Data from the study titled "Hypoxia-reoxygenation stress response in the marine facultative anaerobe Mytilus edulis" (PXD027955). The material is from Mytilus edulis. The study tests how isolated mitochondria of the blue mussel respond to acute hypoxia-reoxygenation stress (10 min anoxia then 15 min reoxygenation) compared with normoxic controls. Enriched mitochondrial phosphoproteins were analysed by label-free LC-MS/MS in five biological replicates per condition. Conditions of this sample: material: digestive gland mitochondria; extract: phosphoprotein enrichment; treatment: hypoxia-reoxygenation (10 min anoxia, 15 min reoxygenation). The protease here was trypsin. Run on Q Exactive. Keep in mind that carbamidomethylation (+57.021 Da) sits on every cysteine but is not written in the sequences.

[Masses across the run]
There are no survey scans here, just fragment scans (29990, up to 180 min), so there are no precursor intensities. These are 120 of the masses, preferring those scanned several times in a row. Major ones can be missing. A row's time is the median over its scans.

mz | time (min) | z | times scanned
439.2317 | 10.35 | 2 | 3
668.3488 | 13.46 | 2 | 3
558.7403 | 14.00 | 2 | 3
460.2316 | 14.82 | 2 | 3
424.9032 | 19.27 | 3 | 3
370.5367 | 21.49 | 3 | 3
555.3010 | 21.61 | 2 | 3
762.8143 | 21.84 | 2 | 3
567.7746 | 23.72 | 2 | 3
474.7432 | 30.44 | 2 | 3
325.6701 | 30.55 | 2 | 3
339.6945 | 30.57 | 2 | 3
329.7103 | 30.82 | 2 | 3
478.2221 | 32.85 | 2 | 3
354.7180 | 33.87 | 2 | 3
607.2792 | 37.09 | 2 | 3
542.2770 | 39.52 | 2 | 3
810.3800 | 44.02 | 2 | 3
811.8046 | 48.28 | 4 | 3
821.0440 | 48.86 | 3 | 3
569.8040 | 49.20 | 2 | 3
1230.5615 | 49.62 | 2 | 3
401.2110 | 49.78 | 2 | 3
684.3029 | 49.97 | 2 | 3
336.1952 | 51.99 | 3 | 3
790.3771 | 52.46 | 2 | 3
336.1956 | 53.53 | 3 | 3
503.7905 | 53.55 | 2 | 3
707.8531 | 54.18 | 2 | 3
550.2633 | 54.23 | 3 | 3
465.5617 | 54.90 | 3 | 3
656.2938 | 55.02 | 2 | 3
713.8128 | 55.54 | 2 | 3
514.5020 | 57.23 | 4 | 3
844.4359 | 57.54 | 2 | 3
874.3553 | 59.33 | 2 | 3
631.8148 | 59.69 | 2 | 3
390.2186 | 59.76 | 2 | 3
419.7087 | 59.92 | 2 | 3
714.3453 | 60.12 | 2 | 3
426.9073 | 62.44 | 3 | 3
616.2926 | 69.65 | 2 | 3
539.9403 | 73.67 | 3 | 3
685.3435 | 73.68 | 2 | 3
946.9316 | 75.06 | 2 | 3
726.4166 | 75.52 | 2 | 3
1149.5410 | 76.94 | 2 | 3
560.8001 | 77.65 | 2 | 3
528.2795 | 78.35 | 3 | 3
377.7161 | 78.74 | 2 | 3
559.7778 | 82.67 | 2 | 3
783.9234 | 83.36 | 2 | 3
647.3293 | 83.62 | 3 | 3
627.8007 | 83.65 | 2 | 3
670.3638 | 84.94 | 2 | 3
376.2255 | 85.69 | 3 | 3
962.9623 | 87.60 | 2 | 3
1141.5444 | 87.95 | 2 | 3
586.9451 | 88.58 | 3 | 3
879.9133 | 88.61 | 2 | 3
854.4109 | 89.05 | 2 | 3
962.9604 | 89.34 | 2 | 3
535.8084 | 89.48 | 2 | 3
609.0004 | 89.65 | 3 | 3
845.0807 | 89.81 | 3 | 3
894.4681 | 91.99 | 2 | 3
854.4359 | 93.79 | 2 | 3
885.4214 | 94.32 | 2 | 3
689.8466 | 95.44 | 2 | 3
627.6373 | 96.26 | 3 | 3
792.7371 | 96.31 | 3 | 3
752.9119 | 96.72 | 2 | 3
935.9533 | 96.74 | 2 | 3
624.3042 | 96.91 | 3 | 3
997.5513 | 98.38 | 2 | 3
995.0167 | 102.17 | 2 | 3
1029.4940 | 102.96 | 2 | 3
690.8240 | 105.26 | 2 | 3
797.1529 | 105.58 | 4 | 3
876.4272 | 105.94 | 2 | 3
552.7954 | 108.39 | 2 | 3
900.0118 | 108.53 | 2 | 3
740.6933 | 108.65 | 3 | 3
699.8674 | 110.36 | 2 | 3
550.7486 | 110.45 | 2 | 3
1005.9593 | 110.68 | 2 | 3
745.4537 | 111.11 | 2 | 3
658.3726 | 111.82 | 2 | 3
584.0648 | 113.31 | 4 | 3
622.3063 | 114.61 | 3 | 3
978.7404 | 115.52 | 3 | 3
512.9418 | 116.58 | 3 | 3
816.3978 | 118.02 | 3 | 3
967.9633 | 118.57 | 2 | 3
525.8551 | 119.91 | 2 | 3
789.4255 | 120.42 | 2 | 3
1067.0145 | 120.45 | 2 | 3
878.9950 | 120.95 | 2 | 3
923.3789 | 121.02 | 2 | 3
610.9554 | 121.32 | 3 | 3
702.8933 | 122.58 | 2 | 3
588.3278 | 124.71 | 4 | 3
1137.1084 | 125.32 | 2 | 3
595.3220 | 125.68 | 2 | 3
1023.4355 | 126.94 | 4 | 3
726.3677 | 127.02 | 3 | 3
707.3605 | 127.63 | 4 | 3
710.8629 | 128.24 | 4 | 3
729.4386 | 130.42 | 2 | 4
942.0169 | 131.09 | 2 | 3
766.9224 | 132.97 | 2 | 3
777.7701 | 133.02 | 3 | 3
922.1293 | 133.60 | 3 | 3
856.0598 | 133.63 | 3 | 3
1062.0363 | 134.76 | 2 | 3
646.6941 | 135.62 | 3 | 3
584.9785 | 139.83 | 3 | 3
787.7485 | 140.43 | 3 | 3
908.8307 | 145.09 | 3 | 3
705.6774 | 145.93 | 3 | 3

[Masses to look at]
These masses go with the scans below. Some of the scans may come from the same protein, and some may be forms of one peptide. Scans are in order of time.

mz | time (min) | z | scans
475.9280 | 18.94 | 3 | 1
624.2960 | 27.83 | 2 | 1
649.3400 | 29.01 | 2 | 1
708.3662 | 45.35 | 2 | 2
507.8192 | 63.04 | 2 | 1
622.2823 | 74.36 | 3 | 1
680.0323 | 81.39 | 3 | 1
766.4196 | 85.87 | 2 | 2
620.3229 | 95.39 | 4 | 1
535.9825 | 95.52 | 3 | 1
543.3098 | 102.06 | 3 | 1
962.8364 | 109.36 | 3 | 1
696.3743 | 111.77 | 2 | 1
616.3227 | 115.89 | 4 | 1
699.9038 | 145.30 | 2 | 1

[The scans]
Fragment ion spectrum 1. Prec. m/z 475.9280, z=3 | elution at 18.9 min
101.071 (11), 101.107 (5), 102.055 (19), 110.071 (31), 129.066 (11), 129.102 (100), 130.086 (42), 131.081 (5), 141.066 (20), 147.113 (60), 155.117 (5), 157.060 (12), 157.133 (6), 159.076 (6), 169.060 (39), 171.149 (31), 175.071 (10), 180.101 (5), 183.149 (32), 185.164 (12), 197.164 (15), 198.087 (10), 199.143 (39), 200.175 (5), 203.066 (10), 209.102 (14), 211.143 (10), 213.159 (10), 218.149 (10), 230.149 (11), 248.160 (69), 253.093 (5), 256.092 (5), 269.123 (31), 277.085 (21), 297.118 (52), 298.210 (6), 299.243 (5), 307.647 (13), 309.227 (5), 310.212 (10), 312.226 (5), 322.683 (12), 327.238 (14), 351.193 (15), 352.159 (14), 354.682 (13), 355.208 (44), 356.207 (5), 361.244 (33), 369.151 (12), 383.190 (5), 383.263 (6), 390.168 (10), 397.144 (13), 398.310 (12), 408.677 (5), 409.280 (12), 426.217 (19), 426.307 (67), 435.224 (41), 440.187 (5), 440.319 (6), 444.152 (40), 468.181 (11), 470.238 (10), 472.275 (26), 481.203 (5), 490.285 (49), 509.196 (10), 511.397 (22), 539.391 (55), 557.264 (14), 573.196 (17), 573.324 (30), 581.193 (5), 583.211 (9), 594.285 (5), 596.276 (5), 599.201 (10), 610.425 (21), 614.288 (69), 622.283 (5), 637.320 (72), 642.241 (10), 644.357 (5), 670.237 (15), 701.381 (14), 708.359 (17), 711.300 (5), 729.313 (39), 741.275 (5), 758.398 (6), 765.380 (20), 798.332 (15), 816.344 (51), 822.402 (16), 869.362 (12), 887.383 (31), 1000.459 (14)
Sequence: KVVVIASDGSDHAK [99%]
From: UspA domain-containing protein (MEDL_42557, A0A8S3TL51)
Peaks accounted for: y1-H2O 129.102; y6 614.288; b4 426.307; y1 147.113; b5 539.391; y8 816.344; y3 355.208; y1-NH3 130.086; y7 729.313; immonium H 110.071; y9 887.383; a5 511.397; b6 610.425; y8-H2O 798.332; b3 327.238; y10 1000.459; y5 557.264; y6++ 307.647; int GSDH 397.144; a4 398.310; b4-NH3 409.280; b2-NH3 211.143; y2 218.149; b3-NH3 310.212; y4 470.238; int VVV 298.210; int VVIA 383.263; y8++ 408.677; b3-H2O 309.227; y6-H2O 596.276; int VVI 312.226; a3 299.243; y7-H2O 711.300; a1 101.107; a2 200.175; b3-H2O++ 155.117
Probable co-eluting peptide: EGGAM(+15.99)ELTK (2+, m/z 476.23): y2 248.160; y3 361.244; y4 490.285; y5 637.320; y6 708.359; y7 765.380; y8 822.402

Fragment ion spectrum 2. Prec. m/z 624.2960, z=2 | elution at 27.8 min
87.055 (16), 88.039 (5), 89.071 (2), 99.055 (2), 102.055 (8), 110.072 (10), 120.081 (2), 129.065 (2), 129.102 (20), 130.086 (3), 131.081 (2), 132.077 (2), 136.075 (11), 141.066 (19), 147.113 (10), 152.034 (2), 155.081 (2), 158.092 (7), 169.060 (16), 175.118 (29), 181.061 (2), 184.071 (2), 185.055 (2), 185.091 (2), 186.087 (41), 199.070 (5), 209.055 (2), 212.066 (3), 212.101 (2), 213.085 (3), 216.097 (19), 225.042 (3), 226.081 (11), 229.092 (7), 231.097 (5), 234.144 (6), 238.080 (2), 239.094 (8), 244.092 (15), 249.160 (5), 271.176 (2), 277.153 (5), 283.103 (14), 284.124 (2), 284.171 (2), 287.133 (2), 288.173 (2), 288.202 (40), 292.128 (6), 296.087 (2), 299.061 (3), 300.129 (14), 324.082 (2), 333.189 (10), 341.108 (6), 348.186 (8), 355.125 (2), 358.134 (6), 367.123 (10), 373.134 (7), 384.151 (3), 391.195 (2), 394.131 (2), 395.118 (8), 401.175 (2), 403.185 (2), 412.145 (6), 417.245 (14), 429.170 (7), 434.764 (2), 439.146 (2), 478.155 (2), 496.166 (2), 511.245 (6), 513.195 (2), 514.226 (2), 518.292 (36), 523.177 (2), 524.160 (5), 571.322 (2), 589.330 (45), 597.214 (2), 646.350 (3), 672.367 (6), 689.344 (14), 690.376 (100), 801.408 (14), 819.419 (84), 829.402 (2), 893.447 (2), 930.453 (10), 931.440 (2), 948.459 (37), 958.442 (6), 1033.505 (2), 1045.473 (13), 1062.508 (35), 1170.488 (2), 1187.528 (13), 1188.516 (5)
Sequence: ANNEETATEIR [99%]
From: Short-chain dehydrogenase/reductase 3 (MEDL_43176, A0A8S3TJ33)
Peaks accounted for: y6 690.376; y7 819.419; y5 589.330; b2 186.087; y2 288.202; y8 948.459; y4 518.292; y9 1062.508; y1 175.118; int NE-CO 216.097; b2-NH3 169.060; immonium N 87.055; int NE 244.092; y3 417.245; b3-NH3 283.103; y7-H2O 801.408; b3 300.129; y9-NH3 1045.473; int NE-H2O 226.081; y8-H2O 930.453; immonium E 102.055; int NN 229.092; a2 158.092; b4 429.170; int NEE 373.134; y6-H2O 672.367; b4-NH3 412.145; int NNE 358.134; int ET 231.097; int ET-H2O 213.085; y8-NH3 931.440; y2-NH3 271.176; y5-H2O 571.322; int NEE-H2O 355.125; a4 401.175

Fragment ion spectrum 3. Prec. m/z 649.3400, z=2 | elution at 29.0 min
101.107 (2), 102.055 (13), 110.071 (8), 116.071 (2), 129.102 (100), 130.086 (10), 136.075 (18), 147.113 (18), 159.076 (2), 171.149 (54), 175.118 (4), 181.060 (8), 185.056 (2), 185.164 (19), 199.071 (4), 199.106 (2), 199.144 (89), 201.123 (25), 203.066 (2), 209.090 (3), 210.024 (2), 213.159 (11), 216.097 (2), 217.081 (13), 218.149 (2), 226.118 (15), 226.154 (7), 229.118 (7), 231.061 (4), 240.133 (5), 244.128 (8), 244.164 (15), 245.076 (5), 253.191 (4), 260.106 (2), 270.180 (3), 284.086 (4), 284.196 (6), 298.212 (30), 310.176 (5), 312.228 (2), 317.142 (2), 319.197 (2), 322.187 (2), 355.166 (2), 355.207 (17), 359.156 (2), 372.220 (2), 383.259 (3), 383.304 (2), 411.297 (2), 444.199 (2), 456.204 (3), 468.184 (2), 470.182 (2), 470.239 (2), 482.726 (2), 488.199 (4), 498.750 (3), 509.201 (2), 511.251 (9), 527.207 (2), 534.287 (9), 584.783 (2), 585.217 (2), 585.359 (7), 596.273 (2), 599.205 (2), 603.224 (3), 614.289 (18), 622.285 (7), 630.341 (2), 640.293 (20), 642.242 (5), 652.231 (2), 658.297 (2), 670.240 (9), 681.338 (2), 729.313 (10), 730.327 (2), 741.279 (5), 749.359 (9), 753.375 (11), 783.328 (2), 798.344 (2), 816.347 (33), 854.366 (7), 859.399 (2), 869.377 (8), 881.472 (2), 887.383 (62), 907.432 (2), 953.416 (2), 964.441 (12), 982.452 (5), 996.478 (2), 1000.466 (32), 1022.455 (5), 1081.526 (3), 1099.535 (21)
Against scan 1, this peptide measures about 128.10 Da lighter. Recurring here: that scan's y2, y3, y4, y6, y7, y8, y9 and y10. Moved by the same mass: scan 1's b3 to 199.144 (b2 here), b4 to 298.212 (b3 here), b5 to 411.297 (b4 here).
Sequence: VVVIASDGSDHAK [99%]
From: UspA domain-containing protein (MEDL_42557, A0A8S3TL51)
Peaks accounted for: y1-H2O 129.102; b2 199.144; y9 887.383; a2 171.149; y8 816.347; y10 1000.466; b3 298.212; y2-NH3 201.123; y11 1099.535; int VI-CO 185.164; y6 614.289; y1 147.113; y3 355.207; int VI 213.159; y1-NH3 130.086; y7 729.313; y9-H2O 869.377; immonium H 110.071; int VIA 284.196; y10-H2O 982.452; y11-H2O 1081.526; b4 411.297; y2 218.149; immonium K 101.107; int VVI 312.228; y6-H2O 596.273; a4 383.304; int SD 203.066; y4 470.239; y9++ 444.199; int SD-H2O 185.056; int AS 159.076

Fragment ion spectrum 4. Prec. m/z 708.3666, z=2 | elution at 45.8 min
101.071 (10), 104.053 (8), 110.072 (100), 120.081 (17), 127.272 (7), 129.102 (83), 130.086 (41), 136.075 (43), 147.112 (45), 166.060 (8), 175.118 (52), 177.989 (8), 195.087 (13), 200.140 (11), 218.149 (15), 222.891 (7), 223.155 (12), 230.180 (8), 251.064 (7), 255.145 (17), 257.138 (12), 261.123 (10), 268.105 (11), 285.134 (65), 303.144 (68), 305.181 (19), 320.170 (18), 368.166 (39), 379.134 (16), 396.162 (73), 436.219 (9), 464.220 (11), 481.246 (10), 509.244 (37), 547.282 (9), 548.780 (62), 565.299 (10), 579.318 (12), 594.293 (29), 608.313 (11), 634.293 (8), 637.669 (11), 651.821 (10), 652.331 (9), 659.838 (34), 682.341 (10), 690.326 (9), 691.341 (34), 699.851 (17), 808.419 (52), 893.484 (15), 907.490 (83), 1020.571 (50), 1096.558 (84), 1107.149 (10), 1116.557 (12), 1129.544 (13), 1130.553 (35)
Sequence: NSGHIVTIASMSAK [99%]
From: Short-chain dehydrogenase/reductase 3 (MEDL_43176, A0A8S3TJ33)
Peaks accounted for: immonium H 110.072; y9 907.490; y1-H2O 129.102; b4 396.162; y8 808.419; y10 1020.571; y1 147.112; y1-NH3 130.086; a4 368.166; b5 509.244; y6 594.293; y3 305.181; p-NH3++ 699.851; b4-NH3 379.134; b9 893.484; y2 218.149; int GH 195.087; y11++ 579.318; y2-H2O 200.140; b6 608.313; a5 481.246; y4 436.219; immonium M 104.053

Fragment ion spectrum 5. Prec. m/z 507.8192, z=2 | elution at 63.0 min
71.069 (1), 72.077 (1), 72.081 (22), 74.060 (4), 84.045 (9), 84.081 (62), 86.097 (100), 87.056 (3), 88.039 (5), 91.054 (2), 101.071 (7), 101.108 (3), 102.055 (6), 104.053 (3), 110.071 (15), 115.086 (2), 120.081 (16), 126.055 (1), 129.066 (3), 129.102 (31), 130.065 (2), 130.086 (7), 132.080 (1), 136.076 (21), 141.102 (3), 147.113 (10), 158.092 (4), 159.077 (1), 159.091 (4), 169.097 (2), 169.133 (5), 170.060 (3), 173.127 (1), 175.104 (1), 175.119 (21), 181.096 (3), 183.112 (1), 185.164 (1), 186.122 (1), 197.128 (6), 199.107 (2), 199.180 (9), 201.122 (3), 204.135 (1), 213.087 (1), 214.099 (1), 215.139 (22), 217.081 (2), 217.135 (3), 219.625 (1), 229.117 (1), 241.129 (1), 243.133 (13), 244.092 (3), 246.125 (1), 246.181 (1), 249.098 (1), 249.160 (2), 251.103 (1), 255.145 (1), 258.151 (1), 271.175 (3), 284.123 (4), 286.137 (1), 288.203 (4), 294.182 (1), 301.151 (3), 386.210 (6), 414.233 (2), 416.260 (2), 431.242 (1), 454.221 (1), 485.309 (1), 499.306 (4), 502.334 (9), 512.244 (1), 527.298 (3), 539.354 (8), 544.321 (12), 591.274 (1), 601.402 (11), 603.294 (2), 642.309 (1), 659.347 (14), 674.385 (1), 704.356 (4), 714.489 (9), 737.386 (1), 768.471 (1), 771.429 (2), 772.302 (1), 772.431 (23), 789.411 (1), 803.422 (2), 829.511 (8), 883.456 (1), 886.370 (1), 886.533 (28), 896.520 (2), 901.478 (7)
Sequence: KGDIVTLLR [99%]
From: SORBS1 (MEDL_2437, A0A8S3PW91)
Peaks accounted for: immonium L/I 86.097; immonium K-NH3 84.081; y8 886.533; immonium V 72.081; y1 175.119; y5 601.402; y4 502.334; y6 714.489; y7 829.511; immonium D 88.039; p-NH3++ 499.306; b3-NH3 284.123; y1-NH3 158.092; y2 288.203; immonium T 74.060; y2-NH3 271.175; b3 301.151; a1 101.108; b4 414.233; b4-NH3++ 199.107; b2-NH3 169.097; b2 186.122; int GDI 286.137; y4-NH3 485.309

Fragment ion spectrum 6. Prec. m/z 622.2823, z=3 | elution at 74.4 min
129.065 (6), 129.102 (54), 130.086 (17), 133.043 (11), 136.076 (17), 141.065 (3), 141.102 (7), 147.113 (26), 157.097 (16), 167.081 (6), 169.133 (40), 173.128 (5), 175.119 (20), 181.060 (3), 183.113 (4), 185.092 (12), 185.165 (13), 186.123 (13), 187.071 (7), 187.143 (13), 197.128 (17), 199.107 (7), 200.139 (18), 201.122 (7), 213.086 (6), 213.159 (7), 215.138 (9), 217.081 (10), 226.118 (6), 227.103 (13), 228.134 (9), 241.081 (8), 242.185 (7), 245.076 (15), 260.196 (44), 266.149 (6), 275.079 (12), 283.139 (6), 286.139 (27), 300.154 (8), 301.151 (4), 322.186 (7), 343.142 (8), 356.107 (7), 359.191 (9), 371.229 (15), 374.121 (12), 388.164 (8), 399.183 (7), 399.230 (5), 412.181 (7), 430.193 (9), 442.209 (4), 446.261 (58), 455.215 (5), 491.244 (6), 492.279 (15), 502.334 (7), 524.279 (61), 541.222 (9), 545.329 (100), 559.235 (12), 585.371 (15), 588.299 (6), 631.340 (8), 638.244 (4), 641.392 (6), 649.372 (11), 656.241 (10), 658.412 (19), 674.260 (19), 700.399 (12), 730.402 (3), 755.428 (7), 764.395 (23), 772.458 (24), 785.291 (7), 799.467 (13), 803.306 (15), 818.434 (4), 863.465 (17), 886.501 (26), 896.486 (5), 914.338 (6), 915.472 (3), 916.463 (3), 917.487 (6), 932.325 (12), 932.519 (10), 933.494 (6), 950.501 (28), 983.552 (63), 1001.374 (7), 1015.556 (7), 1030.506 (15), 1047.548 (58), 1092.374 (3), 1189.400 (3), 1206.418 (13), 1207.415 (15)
Sequence: no peptide assigned

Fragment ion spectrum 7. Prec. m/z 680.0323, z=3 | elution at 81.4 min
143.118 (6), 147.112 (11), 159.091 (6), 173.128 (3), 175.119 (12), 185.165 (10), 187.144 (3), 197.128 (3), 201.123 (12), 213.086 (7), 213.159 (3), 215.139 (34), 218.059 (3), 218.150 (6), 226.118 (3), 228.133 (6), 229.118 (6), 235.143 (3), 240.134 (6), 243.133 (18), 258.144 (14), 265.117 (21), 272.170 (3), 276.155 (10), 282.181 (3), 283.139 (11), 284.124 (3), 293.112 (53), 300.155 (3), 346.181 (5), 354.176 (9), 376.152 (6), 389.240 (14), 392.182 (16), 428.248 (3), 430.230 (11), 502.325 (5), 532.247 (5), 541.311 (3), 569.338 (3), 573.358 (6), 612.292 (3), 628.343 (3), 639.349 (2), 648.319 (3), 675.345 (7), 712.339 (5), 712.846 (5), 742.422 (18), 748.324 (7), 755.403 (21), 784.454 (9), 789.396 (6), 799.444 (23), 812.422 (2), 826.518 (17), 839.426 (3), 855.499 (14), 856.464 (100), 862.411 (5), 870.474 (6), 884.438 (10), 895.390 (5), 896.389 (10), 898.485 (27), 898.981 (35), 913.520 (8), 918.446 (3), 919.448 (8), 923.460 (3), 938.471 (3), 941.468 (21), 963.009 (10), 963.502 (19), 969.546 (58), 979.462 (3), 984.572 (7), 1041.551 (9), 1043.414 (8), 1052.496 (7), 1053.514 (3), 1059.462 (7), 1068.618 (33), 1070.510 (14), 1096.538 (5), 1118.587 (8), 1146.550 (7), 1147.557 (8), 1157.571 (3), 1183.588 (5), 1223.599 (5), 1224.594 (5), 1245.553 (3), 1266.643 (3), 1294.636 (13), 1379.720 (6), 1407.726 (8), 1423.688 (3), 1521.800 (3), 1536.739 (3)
Sequence: IEGEVVRVN(+0.98)GEPGQAILEK [95%]
From: UspA domain-containing protein (MEDL_42557, A0A8S3TL51)
Peaks accounted for: y17++ 13C 898.981; a2 215.139; y17++ 898.485; y18++ 13C 963.502; b2 243.133; y8 855.499; y2-H2O 258.144; y3 389.240; y1 147.112; y18++ 963.009; y2 276.155; y10 1041.551; y5 573.358; y4 502.325; b11 1183.588; b3 300.155; y8++ 428.248; b15 1536.739

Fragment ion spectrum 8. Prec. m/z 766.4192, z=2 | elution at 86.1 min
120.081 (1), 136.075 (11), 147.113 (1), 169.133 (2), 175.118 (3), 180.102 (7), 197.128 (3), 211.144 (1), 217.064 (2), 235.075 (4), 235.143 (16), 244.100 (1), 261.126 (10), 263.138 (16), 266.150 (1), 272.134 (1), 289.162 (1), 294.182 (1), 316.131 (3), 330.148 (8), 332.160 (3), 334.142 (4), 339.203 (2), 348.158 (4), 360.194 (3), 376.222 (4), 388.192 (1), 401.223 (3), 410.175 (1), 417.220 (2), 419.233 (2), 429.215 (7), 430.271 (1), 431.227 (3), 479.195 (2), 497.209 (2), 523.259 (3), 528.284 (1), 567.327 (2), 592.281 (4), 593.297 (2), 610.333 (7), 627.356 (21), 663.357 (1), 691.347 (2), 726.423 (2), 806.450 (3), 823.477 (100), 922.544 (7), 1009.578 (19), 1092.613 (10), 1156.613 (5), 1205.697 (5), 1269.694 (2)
Sequence: none found

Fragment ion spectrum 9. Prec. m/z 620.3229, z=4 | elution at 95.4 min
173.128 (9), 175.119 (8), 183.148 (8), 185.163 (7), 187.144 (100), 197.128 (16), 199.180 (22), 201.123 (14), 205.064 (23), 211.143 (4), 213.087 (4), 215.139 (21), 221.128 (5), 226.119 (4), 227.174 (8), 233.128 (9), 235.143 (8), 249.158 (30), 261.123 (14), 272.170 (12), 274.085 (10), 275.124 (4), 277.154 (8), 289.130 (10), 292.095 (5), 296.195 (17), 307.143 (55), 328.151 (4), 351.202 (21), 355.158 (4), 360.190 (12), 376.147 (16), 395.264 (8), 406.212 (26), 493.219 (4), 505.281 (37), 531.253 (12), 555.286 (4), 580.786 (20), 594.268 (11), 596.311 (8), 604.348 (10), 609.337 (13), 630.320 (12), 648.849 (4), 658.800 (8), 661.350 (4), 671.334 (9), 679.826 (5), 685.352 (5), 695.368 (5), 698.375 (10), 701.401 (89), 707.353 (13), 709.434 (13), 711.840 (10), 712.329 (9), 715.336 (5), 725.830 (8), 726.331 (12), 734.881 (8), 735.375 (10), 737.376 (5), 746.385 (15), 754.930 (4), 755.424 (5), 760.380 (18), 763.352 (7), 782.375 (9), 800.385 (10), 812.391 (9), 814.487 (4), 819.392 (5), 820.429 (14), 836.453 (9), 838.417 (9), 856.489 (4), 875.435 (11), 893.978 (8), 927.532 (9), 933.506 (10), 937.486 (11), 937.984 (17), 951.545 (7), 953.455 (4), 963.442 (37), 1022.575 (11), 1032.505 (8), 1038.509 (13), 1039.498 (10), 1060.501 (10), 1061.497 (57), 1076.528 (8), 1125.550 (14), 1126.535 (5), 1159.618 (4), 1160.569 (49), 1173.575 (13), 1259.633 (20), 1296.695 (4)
Sequence: TIM(+15.99)GSVSDYLVHHAHIPVVVCK [99%]
From: UspA domain-containing protein (MEDL_42557, A0A8S3TL51)
Peaks accounted for: a2 187.144; y6 701.401; y2 307.143; y4 505.281; y3 406.212; y6++ 351.202; b2 215.139; int PVV 296.195; y16++ 13C 937.984; b2-H2O 197.128; y16++ 937.486; y9 1022.575; y2-H2O 289.130; int M(+15.99)GS-H2O 274.085; y5 604.348; y12++ 698.375; y14++ 836.453; y15+++ 596.311; y15++ 893.978; int PVVV 395.264; y8 951.545; int M(+15.99)GS 292.095; y13++ 13C 755.424; y13++ 754.930; y11 1296.695; y11++ 648.849; y10 1159.618; y7 814.487
Probable co-eluting peptide: ILDPYVVGEEHYTVAR (3+, m/z 620.99): y1 175.119; b2 227.174; y5 609.337; y7 875.435; y9 1061.497; y10 1160.569; y11 1259.633

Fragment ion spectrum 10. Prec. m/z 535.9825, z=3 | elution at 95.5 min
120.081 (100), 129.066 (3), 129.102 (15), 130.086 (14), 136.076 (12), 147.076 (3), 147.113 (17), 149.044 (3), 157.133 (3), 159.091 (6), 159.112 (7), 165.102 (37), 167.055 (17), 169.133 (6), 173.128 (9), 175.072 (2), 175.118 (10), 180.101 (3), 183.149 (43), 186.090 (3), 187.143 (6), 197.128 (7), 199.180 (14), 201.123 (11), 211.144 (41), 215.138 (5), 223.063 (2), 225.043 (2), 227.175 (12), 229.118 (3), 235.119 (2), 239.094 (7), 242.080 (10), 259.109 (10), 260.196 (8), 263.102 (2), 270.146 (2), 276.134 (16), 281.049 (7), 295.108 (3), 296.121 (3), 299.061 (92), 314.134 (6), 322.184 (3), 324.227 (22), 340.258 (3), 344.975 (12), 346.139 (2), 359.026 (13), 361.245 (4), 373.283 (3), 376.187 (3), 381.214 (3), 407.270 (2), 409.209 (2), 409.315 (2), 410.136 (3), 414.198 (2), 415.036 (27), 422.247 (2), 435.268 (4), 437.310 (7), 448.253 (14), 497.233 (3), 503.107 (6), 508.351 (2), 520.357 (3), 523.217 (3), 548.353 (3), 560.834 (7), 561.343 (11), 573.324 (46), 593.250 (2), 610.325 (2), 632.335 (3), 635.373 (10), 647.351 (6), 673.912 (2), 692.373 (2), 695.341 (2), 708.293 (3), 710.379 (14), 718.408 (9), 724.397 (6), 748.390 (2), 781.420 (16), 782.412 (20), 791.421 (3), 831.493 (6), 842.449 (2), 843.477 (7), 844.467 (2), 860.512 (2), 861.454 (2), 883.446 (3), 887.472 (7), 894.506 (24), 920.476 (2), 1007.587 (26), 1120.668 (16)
Sequence: FQPIIILAHPDTIK [99%]
From: CYP4B1 (MEDL_1267, A0A8S3PP86)
Peaks accounted for: immonium F 120.081; y5 573.324; y9 1007.587; y8 894.506; int PII 324.227; y1 147.113; y7 781.420; b2 276.134; y10 1120.668; y1-H2O 129.102; y6 710.379; y1-NH3 130.086; b2-NH3 259.109; y2 260.196; y10++ 560.834; int PIII 437.310; int PDT 314.134; y3 361.245; int ILAH 435.268; int LAH 322.184; int III 340.258; y6-H2O 692.373

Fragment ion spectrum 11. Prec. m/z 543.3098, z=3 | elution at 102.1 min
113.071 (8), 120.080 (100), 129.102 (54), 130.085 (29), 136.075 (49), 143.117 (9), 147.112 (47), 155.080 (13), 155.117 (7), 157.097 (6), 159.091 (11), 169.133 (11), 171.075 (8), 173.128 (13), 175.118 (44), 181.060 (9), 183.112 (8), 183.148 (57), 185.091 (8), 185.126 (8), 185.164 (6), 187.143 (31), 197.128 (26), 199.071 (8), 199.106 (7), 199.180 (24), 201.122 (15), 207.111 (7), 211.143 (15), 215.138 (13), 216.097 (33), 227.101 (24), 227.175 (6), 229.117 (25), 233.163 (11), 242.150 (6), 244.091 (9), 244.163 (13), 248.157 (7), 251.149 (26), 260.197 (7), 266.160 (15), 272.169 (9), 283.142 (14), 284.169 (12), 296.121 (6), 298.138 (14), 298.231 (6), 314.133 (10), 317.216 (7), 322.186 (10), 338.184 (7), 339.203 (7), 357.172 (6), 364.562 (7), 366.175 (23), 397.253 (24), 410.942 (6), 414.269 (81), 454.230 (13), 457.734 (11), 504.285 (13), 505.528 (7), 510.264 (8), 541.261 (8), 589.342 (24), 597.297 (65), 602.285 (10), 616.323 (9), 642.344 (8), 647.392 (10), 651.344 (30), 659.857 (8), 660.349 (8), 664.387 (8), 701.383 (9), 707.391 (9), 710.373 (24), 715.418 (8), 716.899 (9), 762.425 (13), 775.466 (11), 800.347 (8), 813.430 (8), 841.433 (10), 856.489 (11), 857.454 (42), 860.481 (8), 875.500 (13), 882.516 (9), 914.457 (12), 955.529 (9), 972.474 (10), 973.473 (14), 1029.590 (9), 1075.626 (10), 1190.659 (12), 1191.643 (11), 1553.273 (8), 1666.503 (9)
Sequence: VPLQDSLLDHILHK [99%]
From: DUF5580 domain-containing protein (MEDL_67393, A0A8S3VDN4)
Peaks accounted for: y1-H2O 129.102; y1 147.112; y11-NH3++ 651.344; y1-NH3 130.085; b2 197.128; y3 397.253; y2-H2O 266.160; y6 762.425; y7 875.500; y2 284.169; y10 1190.659; a2 169.133; y5 647.392; y9 1075.626; y12-H2O++ 707.391; b11++ 616.323; y11++ 659.857

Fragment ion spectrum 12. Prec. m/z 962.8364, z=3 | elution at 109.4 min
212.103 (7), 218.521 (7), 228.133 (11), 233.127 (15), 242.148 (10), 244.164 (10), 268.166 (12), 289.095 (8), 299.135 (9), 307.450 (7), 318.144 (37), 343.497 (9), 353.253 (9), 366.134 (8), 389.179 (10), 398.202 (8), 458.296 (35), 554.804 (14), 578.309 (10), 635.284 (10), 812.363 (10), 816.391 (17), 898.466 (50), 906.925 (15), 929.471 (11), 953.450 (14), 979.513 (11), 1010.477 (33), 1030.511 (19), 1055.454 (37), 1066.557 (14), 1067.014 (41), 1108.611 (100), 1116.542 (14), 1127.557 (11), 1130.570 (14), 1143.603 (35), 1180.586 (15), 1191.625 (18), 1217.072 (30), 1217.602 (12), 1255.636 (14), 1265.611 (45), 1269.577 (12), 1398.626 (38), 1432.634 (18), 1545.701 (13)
Sequence: IPNKDFDVTLPYGAVM(+15.99)PLGQLQNNPK selected as M+1 [90%]
From: Poly [ADP-ribose] polymerase (MEDL_31189, A0A8S3S8Y7)
Peaks accounted for: y10 1108.611; y8 898.466; int PYG 318.144; b10 1143.603; b9 1030.511; y10++ 554.804; y11 1255.636; int PLG 268.166; b8 929.471; int GAV 228.133; y2 244.164; int PYGA 389.179; int PYGAVM(+15.99) 635.284

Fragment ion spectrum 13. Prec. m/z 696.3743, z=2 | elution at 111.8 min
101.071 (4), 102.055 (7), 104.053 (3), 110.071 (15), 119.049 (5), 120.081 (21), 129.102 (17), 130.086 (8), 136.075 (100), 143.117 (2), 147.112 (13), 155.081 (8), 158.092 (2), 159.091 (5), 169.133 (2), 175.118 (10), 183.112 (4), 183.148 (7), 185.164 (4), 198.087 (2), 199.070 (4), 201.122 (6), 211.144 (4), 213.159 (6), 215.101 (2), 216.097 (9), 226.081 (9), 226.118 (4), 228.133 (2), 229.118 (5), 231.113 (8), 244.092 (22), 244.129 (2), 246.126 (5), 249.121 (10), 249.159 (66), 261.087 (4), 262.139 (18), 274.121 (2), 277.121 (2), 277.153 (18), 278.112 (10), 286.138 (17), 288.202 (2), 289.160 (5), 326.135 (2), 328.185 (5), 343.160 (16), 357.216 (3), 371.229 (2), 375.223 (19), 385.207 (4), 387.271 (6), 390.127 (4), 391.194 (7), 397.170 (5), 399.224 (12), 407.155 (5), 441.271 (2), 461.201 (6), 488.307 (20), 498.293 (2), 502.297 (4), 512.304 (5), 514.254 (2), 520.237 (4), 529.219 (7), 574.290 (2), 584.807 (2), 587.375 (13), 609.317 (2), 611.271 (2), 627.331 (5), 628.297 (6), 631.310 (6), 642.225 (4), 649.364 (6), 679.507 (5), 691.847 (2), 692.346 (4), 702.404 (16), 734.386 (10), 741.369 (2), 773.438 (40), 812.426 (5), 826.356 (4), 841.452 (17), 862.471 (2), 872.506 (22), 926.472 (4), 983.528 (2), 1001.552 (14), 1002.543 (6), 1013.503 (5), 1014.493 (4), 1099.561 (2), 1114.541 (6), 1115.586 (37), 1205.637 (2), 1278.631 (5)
Sequence: LYNEVADVLLDK [99%]
From: CYP4B1 (MEDL_1267, A0A8S3PP86)
Peaks accounted for: immonium Y 136.075; a2 249.159; y7 773.438; y10 1115.586; y8 872.506; int NE 244.092; y4 488.307; y3 375.223; b2 277.153; y2 262.139; int VAD 286.138; y1-H2O 129.102; int NEV 343.160; y6 702.404; y9 1001.552; y5 587.375; y1 147.112; int ADVL 399.224; int YN 278.112; int NE-CO 216.097; int NE-H2O 226.081; y1-NH3 130.086; immonium E 102.055; b3 391.194; int EV-CO 201.122; int VL 213.159; int EV 229.118; int YNE 407.155; int DVL 328.185; b4 520.237; int VL-CO 185.164; int VADV 385.207; y3-H2O 357.216; int DV 215.101; y2-H2O 244.129; int DVLL 441.271

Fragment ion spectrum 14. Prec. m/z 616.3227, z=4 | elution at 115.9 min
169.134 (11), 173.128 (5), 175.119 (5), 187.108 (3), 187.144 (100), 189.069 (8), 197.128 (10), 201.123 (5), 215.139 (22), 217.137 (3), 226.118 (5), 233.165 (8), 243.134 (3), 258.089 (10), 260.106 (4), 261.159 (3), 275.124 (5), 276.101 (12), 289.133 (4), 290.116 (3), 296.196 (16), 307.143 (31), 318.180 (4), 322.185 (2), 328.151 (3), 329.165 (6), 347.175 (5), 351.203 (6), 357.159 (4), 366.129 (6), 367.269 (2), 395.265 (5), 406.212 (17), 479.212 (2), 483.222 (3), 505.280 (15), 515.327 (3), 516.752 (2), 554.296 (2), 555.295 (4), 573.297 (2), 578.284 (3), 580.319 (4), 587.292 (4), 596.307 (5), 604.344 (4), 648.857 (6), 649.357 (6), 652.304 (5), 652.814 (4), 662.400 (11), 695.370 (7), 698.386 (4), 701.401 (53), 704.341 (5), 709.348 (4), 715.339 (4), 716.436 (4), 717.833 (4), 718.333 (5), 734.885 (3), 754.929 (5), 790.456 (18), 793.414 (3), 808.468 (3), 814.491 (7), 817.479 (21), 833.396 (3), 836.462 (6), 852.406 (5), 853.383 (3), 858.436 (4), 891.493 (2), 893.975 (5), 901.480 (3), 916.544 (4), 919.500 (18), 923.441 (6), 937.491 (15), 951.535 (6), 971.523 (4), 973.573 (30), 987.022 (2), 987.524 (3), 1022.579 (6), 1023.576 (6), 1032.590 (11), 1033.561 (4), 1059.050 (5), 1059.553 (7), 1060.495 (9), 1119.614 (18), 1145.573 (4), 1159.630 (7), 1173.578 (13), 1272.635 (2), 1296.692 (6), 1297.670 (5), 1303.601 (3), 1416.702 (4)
Against scan 9, this peptide measures about 16.00 Da lighter. Shared peaks include that scan's y10, y11, y11++, y12++, y13++, y14++, y15++ and y16++.
Sequence: TIMGSVSDYLVHHAHIPVVVCK [99%]
From: UspA domain-containing protein (MEDL_42557, A0A8S3TL51)
Peaks accounted for: a2 187.144; y6 701.401; y2 307.143; b2 215.139; y3 406.212; int PVV 296.196; y4 505.280; y16++ 937.491; int MGS 276.101; int MGS-H2O 258.089; b2-H2O 197.128; int MG 189.069; y10 1159.630; y19++ 13C 1059.553; y7 814.491; y14++ 836.462; y11++ 13C 649.357; y8 951.535; y9 13C 1023.576; y11 1296.692; int SDY 366.129; y9 1022.579; y11++ 648.857; y6++ 351.203; y13++ 754.929; int HH 275.124; y15++ 893.975; int PVVV 395.265; y19++ 1059.050; y12++ 698.386; a3 318.180; y2-H2O 289.133; y5 604.344; int VC 260.106; y10++ 580.319; int PVVVC 555.295; int SV 187.108; y17++ 13C 987.524; int HHAH 483.222; y2-NH3 290.116; int SDYL 479.212; int AHI 322.185; y17++ 987.022

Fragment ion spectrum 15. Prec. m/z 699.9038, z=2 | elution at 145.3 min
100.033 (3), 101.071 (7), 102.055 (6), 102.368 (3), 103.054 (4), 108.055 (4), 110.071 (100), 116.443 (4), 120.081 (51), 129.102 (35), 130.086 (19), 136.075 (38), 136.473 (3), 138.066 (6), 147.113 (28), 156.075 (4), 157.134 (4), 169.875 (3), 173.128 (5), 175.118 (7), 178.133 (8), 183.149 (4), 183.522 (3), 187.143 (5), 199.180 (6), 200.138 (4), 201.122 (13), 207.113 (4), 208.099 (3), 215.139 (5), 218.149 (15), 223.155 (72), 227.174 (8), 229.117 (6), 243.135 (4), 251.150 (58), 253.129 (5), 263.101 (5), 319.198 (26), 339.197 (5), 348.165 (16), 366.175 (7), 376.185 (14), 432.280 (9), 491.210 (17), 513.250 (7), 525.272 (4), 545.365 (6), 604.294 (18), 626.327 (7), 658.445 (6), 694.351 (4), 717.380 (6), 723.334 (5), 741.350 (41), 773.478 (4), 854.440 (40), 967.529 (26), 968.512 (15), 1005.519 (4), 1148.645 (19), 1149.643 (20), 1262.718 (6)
Sequence: HLDFLDILITAK [65%] / HLDFLDILLTAK [30%]
From: CYP4B1 (MEDL_1267, A0A8S3PP86)
Peaks accounted for, assuming the first: immonium H 110.071; a2 223.155; b2 251.150; immonium F 120.081; b6 741.350; b7 854.440; y1-H2O 129.102; y1 147.113; b8 967.529; y3 319.198; y10 13C 1149.643; y1-NH3 130.086; y10 1148.645; int DFLD 491.210; b3-H2O 348.165; y2 218.149; int LDF 376.185; y2-NH3 201.122; y4 432.280; int IL 227.174; b5 626.327; b3 366.175; b4 513.250; y6 658.445; int IL-CO 199.180; int LD 229.117; y5 545.365; int DF 263.101; b6-H2O 723.334; int IT 215.139; int IT-CO 187.143; y7 773.478; y2-H2O 200.138

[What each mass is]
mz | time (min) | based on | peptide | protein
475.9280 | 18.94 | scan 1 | KVVVIASDGSDHAK | UspA domain-containing protein (A0A8S3TL51)
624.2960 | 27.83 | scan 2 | ANNEETATEIR | Short-chain dehydrogenase/reductase 3 (A0A8S3TJ33)
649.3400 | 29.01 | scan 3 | VVVIASDGSDHAK | UspA domain-containing protein (A0A8S3TL51)
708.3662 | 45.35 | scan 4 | NSGHIVTIASMSAK | Short-chain dehydrogenase/reductase 3 (A0A8S3TJ33)
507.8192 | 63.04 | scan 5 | KGDIVTLLR | SORBS1 (A0A8S3PW91)
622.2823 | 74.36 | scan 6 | unknown | -
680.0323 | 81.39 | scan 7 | IEGEVVRVN(+0.98)GEPGQAILEK | UspA domain-containing protein (A0A8S3TL51)
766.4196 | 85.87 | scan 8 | unknown | -
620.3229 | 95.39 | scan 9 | TIM(+15.99)GSVSDYLVHHAHIPVVVCK | UspA domain-containing protein (A0A8S3TL51)
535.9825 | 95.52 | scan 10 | FQPIIILAHPDTIK | CYP4B1 (A0A8S3PP86)
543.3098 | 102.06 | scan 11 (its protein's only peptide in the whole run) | VPLQDSLLDHILHK | DUF5580 domain-containing protein (A0A8S3VDN4) (rests on one peptide)
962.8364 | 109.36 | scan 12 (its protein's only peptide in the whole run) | IPNKDFDVTLPYGAVM(+15.99)PLGQLQNNPK selected as M+1 | Poly [ADP-ribose] polymerase (A0A8S3S8Y7) (rests on one peptide)
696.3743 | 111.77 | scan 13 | LYNEVADVLLDK | CYP4B1 (A0A8S3PP86)
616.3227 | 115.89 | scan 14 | TIMGSVSDYLVHHAHIPVVVCK | UspA domain-containing protein (A0A8S3TL51)
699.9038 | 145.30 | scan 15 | HLDFLDILITAK (I or L uncertain) | CYP4B1 (A0A8S3PP86)

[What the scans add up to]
- Scans 1, 3, 7, 9 and 14: 4 peptides of UspA domain-containing protein (MEDL_42557, A0A8S3TL51). These scans cover residues 6-19, 89-107 and 129-150 of its 163 residues.
- Scans 2 and 4: 2 peptides of Short-chain dehydrogenase/reductase 3 (MEDL_43176, A0A8S3TJ33). These scans cover residues 76-86 and 168-181 of its 297 residues.
- Scans 10, 13 and 15: 3 peptides of CYP4B1 (MEDL_1267, A0A8S3PP86). These scans cover residues 85-98, 155-166 and 257-268 of its 490 residues.